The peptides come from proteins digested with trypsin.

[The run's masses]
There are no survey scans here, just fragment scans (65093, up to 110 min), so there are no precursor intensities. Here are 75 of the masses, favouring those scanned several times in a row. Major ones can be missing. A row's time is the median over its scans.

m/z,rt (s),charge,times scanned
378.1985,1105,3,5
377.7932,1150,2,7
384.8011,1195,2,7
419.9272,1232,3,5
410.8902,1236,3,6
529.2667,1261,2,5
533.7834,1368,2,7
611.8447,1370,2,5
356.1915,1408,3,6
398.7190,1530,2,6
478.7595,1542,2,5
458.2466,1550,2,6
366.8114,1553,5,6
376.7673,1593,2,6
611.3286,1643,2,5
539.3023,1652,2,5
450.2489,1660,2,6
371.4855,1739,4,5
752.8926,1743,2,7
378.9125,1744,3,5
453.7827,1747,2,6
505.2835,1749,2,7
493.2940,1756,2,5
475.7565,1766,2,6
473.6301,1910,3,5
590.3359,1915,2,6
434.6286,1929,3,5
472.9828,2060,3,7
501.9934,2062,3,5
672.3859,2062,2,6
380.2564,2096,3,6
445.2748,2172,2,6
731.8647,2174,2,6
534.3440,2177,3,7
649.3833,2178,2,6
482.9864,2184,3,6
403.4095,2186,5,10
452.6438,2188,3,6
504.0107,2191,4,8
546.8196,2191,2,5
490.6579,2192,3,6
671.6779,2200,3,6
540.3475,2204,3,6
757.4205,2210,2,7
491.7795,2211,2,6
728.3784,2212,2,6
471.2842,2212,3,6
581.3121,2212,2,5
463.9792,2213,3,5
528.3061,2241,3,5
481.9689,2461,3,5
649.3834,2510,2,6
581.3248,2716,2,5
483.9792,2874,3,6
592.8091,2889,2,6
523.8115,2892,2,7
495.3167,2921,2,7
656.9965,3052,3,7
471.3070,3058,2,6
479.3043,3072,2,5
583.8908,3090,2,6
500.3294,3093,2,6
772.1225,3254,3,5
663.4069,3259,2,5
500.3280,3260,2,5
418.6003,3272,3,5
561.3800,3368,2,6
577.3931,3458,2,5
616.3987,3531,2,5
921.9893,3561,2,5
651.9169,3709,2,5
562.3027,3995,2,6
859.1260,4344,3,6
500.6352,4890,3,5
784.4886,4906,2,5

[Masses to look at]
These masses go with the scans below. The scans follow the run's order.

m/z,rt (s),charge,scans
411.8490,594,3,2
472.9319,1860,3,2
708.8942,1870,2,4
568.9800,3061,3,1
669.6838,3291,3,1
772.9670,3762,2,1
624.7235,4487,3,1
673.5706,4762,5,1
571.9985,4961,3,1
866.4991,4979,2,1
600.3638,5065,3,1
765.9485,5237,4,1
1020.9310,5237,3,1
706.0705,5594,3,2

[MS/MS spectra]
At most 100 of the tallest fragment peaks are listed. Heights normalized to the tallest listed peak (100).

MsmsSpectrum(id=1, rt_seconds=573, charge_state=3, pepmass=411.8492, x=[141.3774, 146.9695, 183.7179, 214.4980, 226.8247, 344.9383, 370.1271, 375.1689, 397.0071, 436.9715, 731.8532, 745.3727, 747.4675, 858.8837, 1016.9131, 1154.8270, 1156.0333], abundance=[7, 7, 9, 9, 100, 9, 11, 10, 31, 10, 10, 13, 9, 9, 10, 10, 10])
Interpreted peaks: no assignments
Best candidate: unidentified

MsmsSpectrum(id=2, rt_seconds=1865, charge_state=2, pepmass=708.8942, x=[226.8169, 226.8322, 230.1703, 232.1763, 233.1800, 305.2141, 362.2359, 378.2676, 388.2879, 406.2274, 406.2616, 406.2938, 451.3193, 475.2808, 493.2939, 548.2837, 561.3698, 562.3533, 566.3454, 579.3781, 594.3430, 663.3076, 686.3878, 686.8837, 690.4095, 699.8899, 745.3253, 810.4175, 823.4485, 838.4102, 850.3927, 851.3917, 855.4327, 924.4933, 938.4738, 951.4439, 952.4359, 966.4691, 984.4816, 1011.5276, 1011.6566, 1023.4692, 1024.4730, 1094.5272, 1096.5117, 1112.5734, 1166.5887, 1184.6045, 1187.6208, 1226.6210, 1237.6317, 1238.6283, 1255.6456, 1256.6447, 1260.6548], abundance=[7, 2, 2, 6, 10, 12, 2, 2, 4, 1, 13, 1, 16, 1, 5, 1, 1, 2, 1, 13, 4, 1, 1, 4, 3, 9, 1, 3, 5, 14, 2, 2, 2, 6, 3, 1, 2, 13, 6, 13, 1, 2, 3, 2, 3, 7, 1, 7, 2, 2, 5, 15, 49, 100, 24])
Interpreted peaks:
  451.3193 y_1
  579.3781 y_2
  823.4485 y_4
  924.4933 y_5
  1011.5276 y_6
  406.2616 b_1
  493.2939 b_2
  594.3430 b_3
  838.4102 b_5
  966.4691 b_6
  561.3698 y_2-18
  562.3533 y_2-17
  690.4095 y_3-18
  475.2808 b_2-18
  378.2676 a_1
  566.3454 a_3
  810.4175 a_5
  938.4738 a_6
  699.8899 p-18(2+)
  305.2141 cleaved tag
Best candidate: (+304.21)-TSTDEQK(+304.21)
Estimated probability: 99%

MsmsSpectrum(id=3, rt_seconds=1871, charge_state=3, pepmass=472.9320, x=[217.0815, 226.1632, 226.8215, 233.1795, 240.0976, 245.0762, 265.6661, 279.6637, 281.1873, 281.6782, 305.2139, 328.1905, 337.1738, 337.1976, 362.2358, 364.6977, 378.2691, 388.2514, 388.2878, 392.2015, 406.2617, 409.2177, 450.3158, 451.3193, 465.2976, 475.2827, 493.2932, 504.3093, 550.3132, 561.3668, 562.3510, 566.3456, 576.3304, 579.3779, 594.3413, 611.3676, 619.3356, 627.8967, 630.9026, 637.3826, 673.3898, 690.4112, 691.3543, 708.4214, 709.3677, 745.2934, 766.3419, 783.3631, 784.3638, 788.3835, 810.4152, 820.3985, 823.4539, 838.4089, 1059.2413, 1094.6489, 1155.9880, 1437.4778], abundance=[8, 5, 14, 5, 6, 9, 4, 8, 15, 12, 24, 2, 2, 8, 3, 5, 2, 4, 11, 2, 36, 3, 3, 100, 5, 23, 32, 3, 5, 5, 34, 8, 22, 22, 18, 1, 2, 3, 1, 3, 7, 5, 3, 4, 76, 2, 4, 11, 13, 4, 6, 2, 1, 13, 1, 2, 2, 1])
Same neutral mass as scan 2, at another charge and at about the same time. The peaks in common include scan 2's b_1, b_2, b_3, b_5, y_1, y_2 and y_4.
Interpreted peaks:
  451.3193 y_1
  226.1632 y_1(2+)
  579.3779 y_2
  708.4214 y_3
  823.4539 y_4
  406.2617 b_1
  493.2932 b_2
  594.3413 b_3
  709.3677 b_4
  838.4089 b_5
  561.3668 y_2-18
  562.3510 y_2-17
  281.6782 y_2-17(2+)
  690.4112 y_3-18
  475.2827 b_2-18
  576.3304 b_3-18
  691.3543 b_4-18
  820.3985 b_5-18
  378.2691 a_1
  465.2976 a_2
  566.3456 a_3
  810.4152 a_5
  217.0815 internal-TD
  245.0762 internal-DE
  305.2139 cleaved tag
Best candidate: (+304.21)-TSTDEQK(+304.21)
Estimated probability: 99%

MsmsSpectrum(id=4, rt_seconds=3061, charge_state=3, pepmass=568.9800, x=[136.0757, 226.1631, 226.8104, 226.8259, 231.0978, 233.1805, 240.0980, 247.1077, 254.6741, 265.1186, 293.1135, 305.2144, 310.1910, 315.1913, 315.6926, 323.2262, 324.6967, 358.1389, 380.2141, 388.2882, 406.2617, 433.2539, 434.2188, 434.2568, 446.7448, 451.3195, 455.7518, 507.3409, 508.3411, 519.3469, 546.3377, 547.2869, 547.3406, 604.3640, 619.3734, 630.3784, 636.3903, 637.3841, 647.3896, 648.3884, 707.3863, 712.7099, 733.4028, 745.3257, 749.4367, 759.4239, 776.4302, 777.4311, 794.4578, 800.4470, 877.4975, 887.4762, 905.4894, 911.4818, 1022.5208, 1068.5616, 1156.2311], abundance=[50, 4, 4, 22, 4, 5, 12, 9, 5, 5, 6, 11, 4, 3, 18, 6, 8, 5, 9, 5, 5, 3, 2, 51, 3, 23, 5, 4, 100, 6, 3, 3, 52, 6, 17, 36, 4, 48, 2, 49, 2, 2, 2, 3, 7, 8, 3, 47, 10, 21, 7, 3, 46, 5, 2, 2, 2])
Interpreted peaks:
  451.3195 y_1
  226.1631 y_1(2+)
  508.3411 y_2
  254.6741 y_2(2+)
  637.3841 y_3
  800.4470 y_4
  434.2568 b_1
  547.3406 b_2
  648.3884 b_3
  777.4311 b_4
  905.4894 b_5
  1068.5616 b_6
  619.3734 y_3-18
  310.1910 y_3-18(2+)
  911.4818 y_5-17
  455.7518 y_5-18(2+)
  630.3784 b_3-18
  759.4239 b_4-18
  887.4762 b_5-18
  406.2617 a_1
  519.3469 a_2
  749.4367 a_4
  877.4975 a_5
  231.0978 internal-TE
  265.1186 internal-YE-28
  293.1135 internal-YE
  136.0757 imm Y
  305.2144 cleaved tag
Best candidate: (+304.21)-EITEQYEGK(+304.21)
Estimated probability: 99%

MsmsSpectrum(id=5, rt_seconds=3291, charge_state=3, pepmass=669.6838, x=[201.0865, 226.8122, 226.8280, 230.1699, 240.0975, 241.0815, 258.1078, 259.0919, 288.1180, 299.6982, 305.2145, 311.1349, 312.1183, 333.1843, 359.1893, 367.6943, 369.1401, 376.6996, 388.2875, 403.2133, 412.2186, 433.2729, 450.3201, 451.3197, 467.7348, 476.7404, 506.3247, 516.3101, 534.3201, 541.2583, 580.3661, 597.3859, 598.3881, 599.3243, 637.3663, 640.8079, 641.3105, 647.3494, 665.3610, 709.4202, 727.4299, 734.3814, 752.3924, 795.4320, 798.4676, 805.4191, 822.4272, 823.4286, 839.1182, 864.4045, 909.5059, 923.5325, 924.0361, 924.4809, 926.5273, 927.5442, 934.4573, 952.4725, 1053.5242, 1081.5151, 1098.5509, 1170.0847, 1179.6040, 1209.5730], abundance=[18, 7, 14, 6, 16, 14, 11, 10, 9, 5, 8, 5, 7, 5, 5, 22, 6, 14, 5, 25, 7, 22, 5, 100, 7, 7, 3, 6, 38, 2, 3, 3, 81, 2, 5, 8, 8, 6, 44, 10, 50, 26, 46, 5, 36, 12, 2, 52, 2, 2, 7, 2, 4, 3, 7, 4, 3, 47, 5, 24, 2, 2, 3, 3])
Interpreted peaks:
  451.3197 y_1
  598.3881 y_2
  299.6982 y_2(2+)
  727.4299 y_3
  798.4676 y_4
  926.5273 y_5
  433.2729 b_1
  534.3201 b_2
  665.3610 b_3
  752.3924 b_4
  823.4286 b_5
  952.4725 b_6
  1081.5151 b_7
  1209.5730 b_8
  709.4202 y_3-18
  909.5059 y_5-17
  516.3101 b_2-18
  647.3494 b_3-18
  734.3814 b_4-18
  805.4191 b_5-18
  934.4573 b_6-18
  506.3247 a_2
  637.3663 a_3
  795.4320 a_5
  924.4809 a_6
  1053.5242 a_7
  201.0865 internal-AE
  240.0975 internal-EQ-18
  241.0815 internal-EE-18
  258.1078 internal-EQ
  259.0919 internal-EE
  288.1180 internal-SAE
  305.2145 cleaved tag
Best candidate: (+304.21)-QTMSAEEQAEFK(+304.21)
Estimated probability: 99%

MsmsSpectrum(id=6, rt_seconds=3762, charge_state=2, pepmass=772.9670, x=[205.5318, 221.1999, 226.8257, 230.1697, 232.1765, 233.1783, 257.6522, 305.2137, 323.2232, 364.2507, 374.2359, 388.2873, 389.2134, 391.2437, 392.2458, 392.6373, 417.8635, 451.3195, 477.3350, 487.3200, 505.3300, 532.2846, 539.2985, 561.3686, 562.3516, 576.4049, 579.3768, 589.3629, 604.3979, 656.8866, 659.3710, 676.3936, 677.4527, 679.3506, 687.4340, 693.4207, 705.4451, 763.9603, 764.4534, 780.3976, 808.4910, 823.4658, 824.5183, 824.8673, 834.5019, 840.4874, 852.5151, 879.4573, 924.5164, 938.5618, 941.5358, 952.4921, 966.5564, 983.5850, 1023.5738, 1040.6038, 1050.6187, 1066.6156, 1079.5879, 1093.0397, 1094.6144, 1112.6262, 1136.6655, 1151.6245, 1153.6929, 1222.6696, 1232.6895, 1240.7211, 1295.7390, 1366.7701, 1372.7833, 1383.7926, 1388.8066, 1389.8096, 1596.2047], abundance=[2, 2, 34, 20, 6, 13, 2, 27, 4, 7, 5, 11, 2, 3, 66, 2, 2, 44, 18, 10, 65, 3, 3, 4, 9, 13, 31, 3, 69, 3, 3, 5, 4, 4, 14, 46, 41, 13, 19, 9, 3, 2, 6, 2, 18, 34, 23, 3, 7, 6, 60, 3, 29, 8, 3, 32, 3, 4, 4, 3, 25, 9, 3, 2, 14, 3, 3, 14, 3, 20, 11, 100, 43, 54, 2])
Interpreted peaks:
  451.3195 y_1
  579.3768 y_2
  693.4207 y_3
  840.4874 y_4
  941.5358 y_5
  1040.6038 y_6
  1153.6929 y_7
  392.2458 b_1
  505.3300 b_2
  604.3979 b_3
  705.4451 b_4
  852.5151 b_5
  966.5564 b_6
  1094.6144 b_7
  561.3686 y_2-18
  562.3516 y_2-17
  676.3936 y_3-17
  823.4658 y_4-17
  924.5164 y_5-17
  1023.5738 y_6-17
  1136.6655 y_7-17
  487.3200 b_2-18
  687.4340 b_4-18
  834.5019 b_5-18
  364.2507 a_1
  477.3350 a_2
  576.4049 a_3
  677.4527 a_4
  824.5183 a_5
  938.5618 a_6
  1066.6156 a_7
  763.9603 p-18(2+)
  764.4534 p-17(2+)
  305.2137 cleaved tag
Best candidate: (+304.21)-SIVTFNQK(+304.21)
Estimated probability: 99%

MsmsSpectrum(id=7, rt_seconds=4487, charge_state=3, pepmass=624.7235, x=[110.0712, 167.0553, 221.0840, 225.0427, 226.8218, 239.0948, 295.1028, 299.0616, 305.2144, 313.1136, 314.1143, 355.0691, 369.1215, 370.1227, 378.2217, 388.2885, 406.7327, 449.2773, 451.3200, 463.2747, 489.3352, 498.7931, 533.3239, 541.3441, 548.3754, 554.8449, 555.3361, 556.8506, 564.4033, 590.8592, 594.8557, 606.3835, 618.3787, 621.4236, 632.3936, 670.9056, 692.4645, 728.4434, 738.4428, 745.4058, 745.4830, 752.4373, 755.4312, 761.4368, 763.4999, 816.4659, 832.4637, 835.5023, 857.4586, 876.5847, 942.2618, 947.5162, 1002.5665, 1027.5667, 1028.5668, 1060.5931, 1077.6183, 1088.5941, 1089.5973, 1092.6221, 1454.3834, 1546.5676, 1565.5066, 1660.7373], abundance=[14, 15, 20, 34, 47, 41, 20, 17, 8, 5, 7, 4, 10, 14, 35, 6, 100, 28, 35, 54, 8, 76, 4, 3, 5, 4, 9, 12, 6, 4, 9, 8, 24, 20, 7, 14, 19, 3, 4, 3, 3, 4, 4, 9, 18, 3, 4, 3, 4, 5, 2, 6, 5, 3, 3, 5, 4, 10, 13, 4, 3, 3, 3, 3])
Interpreted peaks:
  451.3200 y_1
  564.4033 y_2
  621.4236 y_3
  692.4645 y_4
  763.4999 y_5
  876.5847 y_6
  489.3352 b_2
  618.3787 b_3
  755.4312 b_4
  378.2217 b_4(2+)
  406.7327 b_5(2+)
  463.2747 b_6(2+)
  498.7931 b_7(2+)
  555.3361 b_8(2+)
  590.8592 b_9(2+)
  110.0712 imm H
  305.2144 cleaved tag
Best candidate: (+304.21)-AIQ(+0.98)HGLAIAAGIK(+304.21)
Estimated probability: 99%

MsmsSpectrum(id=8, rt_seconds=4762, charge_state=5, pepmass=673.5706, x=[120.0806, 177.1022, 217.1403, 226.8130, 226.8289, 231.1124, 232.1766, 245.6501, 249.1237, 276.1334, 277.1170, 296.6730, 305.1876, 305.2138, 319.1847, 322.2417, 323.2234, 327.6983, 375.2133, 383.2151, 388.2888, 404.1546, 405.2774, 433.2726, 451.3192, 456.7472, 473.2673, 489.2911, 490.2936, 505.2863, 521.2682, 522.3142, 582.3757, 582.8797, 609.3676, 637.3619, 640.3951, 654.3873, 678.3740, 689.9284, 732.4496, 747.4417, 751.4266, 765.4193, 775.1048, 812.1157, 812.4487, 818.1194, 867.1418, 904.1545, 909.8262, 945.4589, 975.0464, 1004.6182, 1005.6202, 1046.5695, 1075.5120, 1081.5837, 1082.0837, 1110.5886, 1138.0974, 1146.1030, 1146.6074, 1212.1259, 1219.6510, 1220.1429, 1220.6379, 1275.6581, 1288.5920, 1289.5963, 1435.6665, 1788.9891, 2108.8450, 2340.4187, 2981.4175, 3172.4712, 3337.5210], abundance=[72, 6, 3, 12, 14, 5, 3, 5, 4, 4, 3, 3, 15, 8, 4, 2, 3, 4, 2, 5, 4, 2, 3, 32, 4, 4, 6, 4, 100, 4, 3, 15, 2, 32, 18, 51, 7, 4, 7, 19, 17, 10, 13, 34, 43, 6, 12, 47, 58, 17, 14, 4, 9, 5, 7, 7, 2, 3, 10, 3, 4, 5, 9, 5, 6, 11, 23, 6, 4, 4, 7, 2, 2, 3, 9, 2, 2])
Interpreted peaks:
  522.3142 y_4
  732.4496 y_6
  582.8797 y_7(2+)
  640.3951 y_8(2+)
  689.9284 y_9(2+)
  747.4417 y_10(2+)
  975.0464 y_14(2+)
  751.4266 y_16(3+)
  775.1048 y_17(3+)
  818.1194 y_18(3+)
  867.1418 y_19(3+)
  909.8262 y_20(3+)
  433.2726 b_1
  490.2936 b_2
  637.3619 b_3
  765.4193 b_4
  505.2863 y_4-17
  473.2673 b_2-17
  405.2774 a_1
  609.3676 a_3
  249.1237 internal-FE-28
  276.1334 internal-FQ
  277.1170 internal-FE
  375.2133 internal-AFR
  120.0806 imm F
  305.2138 cleaved tag
Best candidate: (+304.21)-QGFQFEAFRPQVMDVDK(+304.21)PLPHIR
Estimated probability: 99%

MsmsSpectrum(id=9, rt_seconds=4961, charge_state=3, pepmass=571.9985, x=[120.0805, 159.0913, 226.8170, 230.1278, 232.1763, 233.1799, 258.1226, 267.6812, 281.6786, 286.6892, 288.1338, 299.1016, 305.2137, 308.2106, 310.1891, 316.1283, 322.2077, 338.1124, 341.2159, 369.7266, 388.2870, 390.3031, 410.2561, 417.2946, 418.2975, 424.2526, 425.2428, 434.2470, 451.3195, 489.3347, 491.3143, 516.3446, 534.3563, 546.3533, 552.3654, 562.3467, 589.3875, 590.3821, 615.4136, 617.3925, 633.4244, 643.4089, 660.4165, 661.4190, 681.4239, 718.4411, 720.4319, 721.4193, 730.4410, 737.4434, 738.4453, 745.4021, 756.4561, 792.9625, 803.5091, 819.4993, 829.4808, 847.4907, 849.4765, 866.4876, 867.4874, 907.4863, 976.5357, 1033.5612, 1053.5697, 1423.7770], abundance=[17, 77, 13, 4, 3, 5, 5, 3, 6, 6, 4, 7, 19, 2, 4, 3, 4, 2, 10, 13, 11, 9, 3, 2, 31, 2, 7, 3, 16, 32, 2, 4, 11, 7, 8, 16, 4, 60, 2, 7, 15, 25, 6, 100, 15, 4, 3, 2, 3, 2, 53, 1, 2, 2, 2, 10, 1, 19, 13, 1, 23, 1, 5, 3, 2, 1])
Interpreted peaks:
  451.3195 y_1
  534.3563 y_2
  267.6812 y_2(2+)
  681.4239 y_3
  341.2159 y_3(2+)
  738.4453 y_4
  369.7266 y_4(2+)
  867.4874 y_5
  434.2470 y_5(2+)
  1053.5697 y_6
  418.2975 b_1
  489.3347 b_2
  590.3821 b_3
  661.4190 b_4
  847.4907 b_5
  976.5357 b_6
  1033.5612 b_7
  516.3446 y_2-18
  720.4319 y_4-18
  721.4193 y_4-17
  849.4765 y_5-18
  425.2428 y_5-18(2+)
  643.4089 b_4-18
  829.4808 b_5-18
  390.3031 a_1
  633.4244 a_4
  819.4993 a_5
  230.1278 internal-AW-28
  258.1226 internal-AW
  288.1338 internal-GFT(-18.01)
  316.1283 internal-WE
  120.0805 imm F
  159.0913 imm W
  305.2137 cleaved tag
Best candidate: (+304.21)-LATAWEGFT(-18.01)K(+304.21)
Estimated probability: 90%

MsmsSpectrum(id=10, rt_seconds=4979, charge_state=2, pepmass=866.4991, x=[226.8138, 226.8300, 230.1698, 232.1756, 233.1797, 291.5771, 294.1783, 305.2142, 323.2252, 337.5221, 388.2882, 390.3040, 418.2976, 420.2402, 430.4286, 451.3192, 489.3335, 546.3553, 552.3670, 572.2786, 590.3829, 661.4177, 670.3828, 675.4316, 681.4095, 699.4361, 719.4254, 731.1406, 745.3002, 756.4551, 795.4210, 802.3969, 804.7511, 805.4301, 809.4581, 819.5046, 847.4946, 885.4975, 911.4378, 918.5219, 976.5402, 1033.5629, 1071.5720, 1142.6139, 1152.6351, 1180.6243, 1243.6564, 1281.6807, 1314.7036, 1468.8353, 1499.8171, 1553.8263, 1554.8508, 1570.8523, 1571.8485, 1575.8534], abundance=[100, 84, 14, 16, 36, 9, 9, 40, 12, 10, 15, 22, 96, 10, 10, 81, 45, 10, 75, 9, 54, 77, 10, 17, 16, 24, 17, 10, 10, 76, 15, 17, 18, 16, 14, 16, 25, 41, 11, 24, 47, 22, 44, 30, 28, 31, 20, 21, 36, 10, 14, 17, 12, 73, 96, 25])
Against scan 9, this peptide measures about 18.01 Da heavier. Shared peaks include that scan's b_1, b_2, b_3, b_4, b_5, b_6, b_7 and y_1. Moved by the same mass: that scan's y_2 to 552.3670, y_3 to 699.4361, y_4 to 756.4551, y_5 to 885.4975, y_6 to 1071.5720.
Interpreted peaks:
  451.3192 y_1
  552.3670 y_2
  699.4361 y_3
  756.4551 y_4
  885.4975 y_5
  1071.5720 y_6
  1142.6139 y_7
  1243.6564 y_8
  1314.7036 y_9
  418.2976 b_1
  489.3335 b_2
  590.3829 b_3
  661.4177 b_4
  847.4946 b_5
  976.5402 b_6
  1033.5629 b_7
  1180.6243 b_8
  1281.6807 b_9
  390.3040 a_1
  819.5046 a_5
  1152.6351 a_8
  305.2142 cleaved tag
Best candidate: (+304.21)-LATAWEGFTK(+304.21)
Estimated probability: 99%

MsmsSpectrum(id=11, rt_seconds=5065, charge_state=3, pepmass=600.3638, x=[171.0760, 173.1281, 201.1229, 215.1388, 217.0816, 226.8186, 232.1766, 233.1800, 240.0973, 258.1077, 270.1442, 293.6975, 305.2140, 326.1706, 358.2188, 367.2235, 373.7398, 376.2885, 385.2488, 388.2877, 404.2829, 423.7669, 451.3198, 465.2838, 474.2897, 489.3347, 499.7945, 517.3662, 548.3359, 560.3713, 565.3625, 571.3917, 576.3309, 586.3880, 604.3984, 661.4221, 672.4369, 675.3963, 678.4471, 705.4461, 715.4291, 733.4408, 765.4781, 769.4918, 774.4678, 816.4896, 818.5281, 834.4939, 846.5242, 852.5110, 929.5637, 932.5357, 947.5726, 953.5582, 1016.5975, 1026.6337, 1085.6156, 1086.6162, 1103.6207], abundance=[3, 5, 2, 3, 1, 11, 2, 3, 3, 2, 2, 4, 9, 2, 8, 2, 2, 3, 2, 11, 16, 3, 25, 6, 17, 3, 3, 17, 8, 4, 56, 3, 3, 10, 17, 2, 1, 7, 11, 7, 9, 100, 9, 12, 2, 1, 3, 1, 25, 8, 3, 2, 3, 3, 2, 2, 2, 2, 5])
Interpreted peaks:
  451.3198 y_1
  565.3625 y_2
  678.4471 y_3
  765.4781 y_4
  852.5110 y_5
  953.5582 y_6
  404.2829 b_1
  517.3662 b_2
  604.3984 b_3
  733.4408 b_4
  846.5242 b_5
  947.5726 b_6
  548.3359 y_2-17
  661.4221 y_3-17
  834.4939 y_5-18
  586.3880 b_3-18
  715.4291 b_4-18
  929.5637 b_6-18
  1016.5975 b_7-18
  1103.6207 b_8-18
  376.2885 a_1
  705.4461 a_4
  818.5281 a_5
  173.1281 internal-LS-28
  201.1229 internal-LS
  215.1388 internal-IT
  217.0816 internal-SE
  305.2140 cleaved tag
Best candidate: (+304.21)-VLSEITSSLNK(+304.21)
Estimated probability: 99%

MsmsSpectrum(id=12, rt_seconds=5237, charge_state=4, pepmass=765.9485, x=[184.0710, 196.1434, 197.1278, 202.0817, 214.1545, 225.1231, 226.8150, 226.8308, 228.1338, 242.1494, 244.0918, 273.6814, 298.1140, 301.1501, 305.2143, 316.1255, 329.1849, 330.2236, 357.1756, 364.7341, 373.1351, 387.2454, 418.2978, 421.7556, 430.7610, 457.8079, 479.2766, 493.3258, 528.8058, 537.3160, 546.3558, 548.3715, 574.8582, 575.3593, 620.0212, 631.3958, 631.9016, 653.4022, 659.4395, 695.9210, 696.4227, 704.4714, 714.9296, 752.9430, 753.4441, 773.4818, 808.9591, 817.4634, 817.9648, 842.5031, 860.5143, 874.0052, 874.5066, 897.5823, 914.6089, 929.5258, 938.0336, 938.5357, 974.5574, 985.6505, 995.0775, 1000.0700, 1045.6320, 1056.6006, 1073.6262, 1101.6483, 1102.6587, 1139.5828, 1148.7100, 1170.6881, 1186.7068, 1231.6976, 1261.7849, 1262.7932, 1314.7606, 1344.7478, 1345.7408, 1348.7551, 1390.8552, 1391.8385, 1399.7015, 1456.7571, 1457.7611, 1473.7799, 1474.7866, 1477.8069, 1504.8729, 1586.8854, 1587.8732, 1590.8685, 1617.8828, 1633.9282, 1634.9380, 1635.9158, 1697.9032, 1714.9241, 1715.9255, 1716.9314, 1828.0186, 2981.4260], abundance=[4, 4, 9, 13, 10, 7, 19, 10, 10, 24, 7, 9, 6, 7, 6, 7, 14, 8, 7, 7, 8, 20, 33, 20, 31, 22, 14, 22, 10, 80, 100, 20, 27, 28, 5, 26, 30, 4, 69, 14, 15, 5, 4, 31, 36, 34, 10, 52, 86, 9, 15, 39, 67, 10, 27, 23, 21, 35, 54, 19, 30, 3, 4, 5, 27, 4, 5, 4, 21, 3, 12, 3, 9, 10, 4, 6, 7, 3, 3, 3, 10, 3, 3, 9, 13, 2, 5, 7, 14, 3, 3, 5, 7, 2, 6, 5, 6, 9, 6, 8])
Interpreted peaks:
  548.3715 y_2
  704.4714 y_3
  914.6089 y_5
  457.8079 y_5(2+)
  985.6505 y_6
  493.3258 y_6(2+)
  1148.7100 y_7
  574.8582 y_7(2+)
  1261.7849 y_8
  631.3958 y_8(2+)
  695.9210 y_9(2+)
  1504.8729 y_10
  752.9430 y_10(2+)
  1633.9282 y_11
  817.4634 y_11(2+)
  874.0052 y_12(2+)
  938.0336 y_13(2+)
  418.2978 b_1
  546.3558 b_2
  659.4395 b_3
  773.4818 b_4
  860.5143 b_5
  974.5574 b_6
  1073.6262 b_7
  1186.7068 b_8
  1314.7606 b_9
  897.5823 y_5-17
  929.5258 y_13-17(2+)
  842.5031 b_5-18
  1056.6006 b_7-17
  1045.6320 a_7
  184.0710 internal-NS-18
  202.0817 internal-NS
  214.1545 internal-QI-28
  228.1338 internal-IN
  242.1494 internal-QI
  244.0918 internal-EN
  298.1140 internal-NSN-18
  301.1501 internal-SNV
  316.1255 internal-NSN
  357.1756 internal-IEN
  373.1351 internal-ENE
  305.2143 cleaved tag
  575.3593 y_7(2+) M+1
  631.9016 y_8(2+) M+1
  696.4227 y_9(2+) M+1
  753.4441 y_10(2+) M+1
  817.9648 y_11(2+) M+1
  874.5066 y_12(2+) M+1
  938.5357 y_13(2+) M+1
  1262.7932 y_8 M+1
  1634.9380 y_11 M+1
Best candidate: (+304.21)-LQINSNVLQIENELYAPIRPK(+304.21)
Estimated probability: 99%

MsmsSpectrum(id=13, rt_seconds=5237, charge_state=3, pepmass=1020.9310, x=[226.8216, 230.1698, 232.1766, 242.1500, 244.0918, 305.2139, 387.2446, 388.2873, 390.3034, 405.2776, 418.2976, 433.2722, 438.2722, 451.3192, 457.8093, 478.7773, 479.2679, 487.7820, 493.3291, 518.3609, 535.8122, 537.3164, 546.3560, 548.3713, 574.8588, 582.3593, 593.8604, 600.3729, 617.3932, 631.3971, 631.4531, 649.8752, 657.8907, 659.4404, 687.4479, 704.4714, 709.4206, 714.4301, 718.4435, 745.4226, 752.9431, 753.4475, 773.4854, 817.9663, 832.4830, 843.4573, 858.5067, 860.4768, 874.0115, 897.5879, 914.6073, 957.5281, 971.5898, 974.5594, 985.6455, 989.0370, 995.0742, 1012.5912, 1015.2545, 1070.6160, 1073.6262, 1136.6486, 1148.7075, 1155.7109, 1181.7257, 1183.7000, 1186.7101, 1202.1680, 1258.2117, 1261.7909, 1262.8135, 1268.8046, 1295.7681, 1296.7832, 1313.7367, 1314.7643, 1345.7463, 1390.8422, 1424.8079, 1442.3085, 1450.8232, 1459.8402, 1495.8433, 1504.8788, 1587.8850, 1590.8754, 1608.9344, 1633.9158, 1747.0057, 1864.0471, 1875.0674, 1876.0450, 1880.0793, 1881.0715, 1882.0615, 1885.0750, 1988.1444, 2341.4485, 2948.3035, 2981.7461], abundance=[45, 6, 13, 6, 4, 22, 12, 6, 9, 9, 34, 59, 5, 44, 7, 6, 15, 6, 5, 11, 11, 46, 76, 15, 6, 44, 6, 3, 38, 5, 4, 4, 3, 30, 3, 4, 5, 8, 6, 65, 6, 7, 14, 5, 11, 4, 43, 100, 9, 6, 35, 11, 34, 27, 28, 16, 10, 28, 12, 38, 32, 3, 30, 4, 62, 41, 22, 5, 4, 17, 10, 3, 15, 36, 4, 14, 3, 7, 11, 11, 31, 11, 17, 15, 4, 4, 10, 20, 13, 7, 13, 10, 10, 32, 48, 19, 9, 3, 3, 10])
Same neutral mass as scan 12, at another charge and at about the same time. Recurring here: that scan's y_7, y_7(2+), y_8, y_8(2+), y_10, y_10(2+), y_11 and y_12(2+).
Interpreted peaks:
  451.3192 y_1
  548.3713 y_2
  704.4714 y_3
  914.6073 y_5
  457.8093 y_5(2+)
  985.6455 y_6
  493.3291 y_6(2+)
  1148.7075 y_7
  574.8588 y_7(2+)
  1261.7909 y_8
  631.3971 y_8(2+)
  1390.8422 y_9
  1504.8788 y_10
  752.9431 y_10(2+)
  1633.9158 y_11
  1747.0057 y_12
  874.0115 y_12(2+)
  1875.0674 y_13
  1988.1444 y_14
  1258.2117 y_19(2+)
  418.2976 b_1
  546.3560 b_2
  659.4404 b_3
  773.4854 b_4
  974.5594 b_6
  1073.6262 b_7
  1186.7101 b_8
  1314.7643 b_9
  687.4479 y_3-17
  897.5879 y_5-17
  1313.7367 y_20-17(2+)
  957.5281 b_6-17
  390.3034 a_1
  518.3609 a_2
  1015.2545 p-17(3+)
  305.2139 cleaved tag
  753.4475 y_10(2+) M+1
Best candidate: (+304.21)-LQINSNVLQIENELYAPIRPK(+304.21)
Estimated probability: 99%
Another precursor seems to contribute: (+304.21)-QIAENPILLYMK(+304.21)/2 at m/z 1021.10, with y_2 582.3593, b_3 617.3932, y_3 745.4226, y_4 858.5067, b_5 860.4768, y_5 971.5898, b_7 1070.6160, y_7 1181.7257, b_8 1183.7000, y_8 1295.7681, b_9 1296.7832, y_9 1424.8079, b_10 1459.8402, y_10 1495.8433, y_11 1608.9344

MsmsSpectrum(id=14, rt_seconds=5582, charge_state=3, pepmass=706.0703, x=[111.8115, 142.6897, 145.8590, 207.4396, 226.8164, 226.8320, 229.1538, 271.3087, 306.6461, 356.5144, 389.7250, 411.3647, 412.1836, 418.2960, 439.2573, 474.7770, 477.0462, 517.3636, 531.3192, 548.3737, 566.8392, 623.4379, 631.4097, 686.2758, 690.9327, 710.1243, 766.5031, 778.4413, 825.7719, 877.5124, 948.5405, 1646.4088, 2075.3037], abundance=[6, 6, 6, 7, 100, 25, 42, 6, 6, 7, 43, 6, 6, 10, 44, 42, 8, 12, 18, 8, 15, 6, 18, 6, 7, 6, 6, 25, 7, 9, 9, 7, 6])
Interpreted peaks:
  229.1538 y_2
  418.2960 b_1
  517.3636 b_2
  631.4097 b_3
  778.4413 b_4
  877.5124 b_5
  948.5405 b_6
Best candidate: (+304.21)-IVNM(+15.99)VALAVVEAQTQPL
Estimated probability: 90%

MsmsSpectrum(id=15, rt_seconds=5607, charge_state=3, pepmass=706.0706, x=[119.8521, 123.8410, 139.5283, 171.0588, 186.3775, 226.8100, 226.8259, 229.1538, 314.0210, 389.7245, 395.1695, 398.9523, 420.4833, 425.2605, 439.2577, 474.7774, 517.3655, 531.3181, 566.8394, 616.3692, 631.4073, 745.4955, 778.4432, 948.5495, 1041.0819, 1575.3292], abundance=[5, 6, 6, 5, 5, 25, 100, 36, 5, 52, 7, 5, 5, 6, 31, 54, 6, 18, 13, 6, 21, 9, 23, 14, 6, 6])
Same precursor as scan 14 and at about the same time. Shared peaks include scan 14's b_2, b_3, b_4, b_6 and y_2.
Interpreted peaks:
  229.1538 y_2
  517.3655 b_2
  631.4073 b_3
  778.4432 b_4
  948.5495 b_6
Best candidate: (+304.21)-IVNM(+15.99)VALAVVEAQTQPL
Estimated probability: 90%

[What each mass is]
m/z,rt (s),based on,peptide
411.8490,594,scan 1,unlabelled
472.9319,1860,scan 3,(+304.21)-TSTDEQK(+304.21)
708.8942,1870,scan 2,(+304.21)-TSTDEQK(+304.21)
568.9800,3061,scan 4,(+304.21)-EITEQYEGK(+304.21)
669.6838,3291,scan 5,(+304.21)-QTMSAEEQAEFK(+304.21)
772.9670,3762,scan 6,(+304.21)-SIVTFNQK(+304.21)
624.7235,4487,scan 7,(+304.21)-AIQ(+0.98)HGLAIAAGIK(+304.21)
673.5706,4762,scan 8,(+304.21)-QGFQFEAFRPQVMDVDK(+304.21)PLPHIR
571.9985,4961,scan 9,(+304.21)-LATAWEGFT(-18.01)K(+304.21)
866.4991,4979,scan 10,(+304.21)-LATAWEGFTK(+304.21)
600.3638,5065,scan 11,(+304.21)-VLSEITSSLNK(+304.21)
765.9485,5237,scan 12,(+304.21)-LQINSNVLQIENELYAPIRPK(+304.21)
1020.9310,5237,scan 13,(+304.21)-LQINSNVLQIENELYAPIRPK(+304.21)
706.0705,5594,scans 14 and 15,(+304.21)-IVNM(+15.99)VALAVVEAQTQPL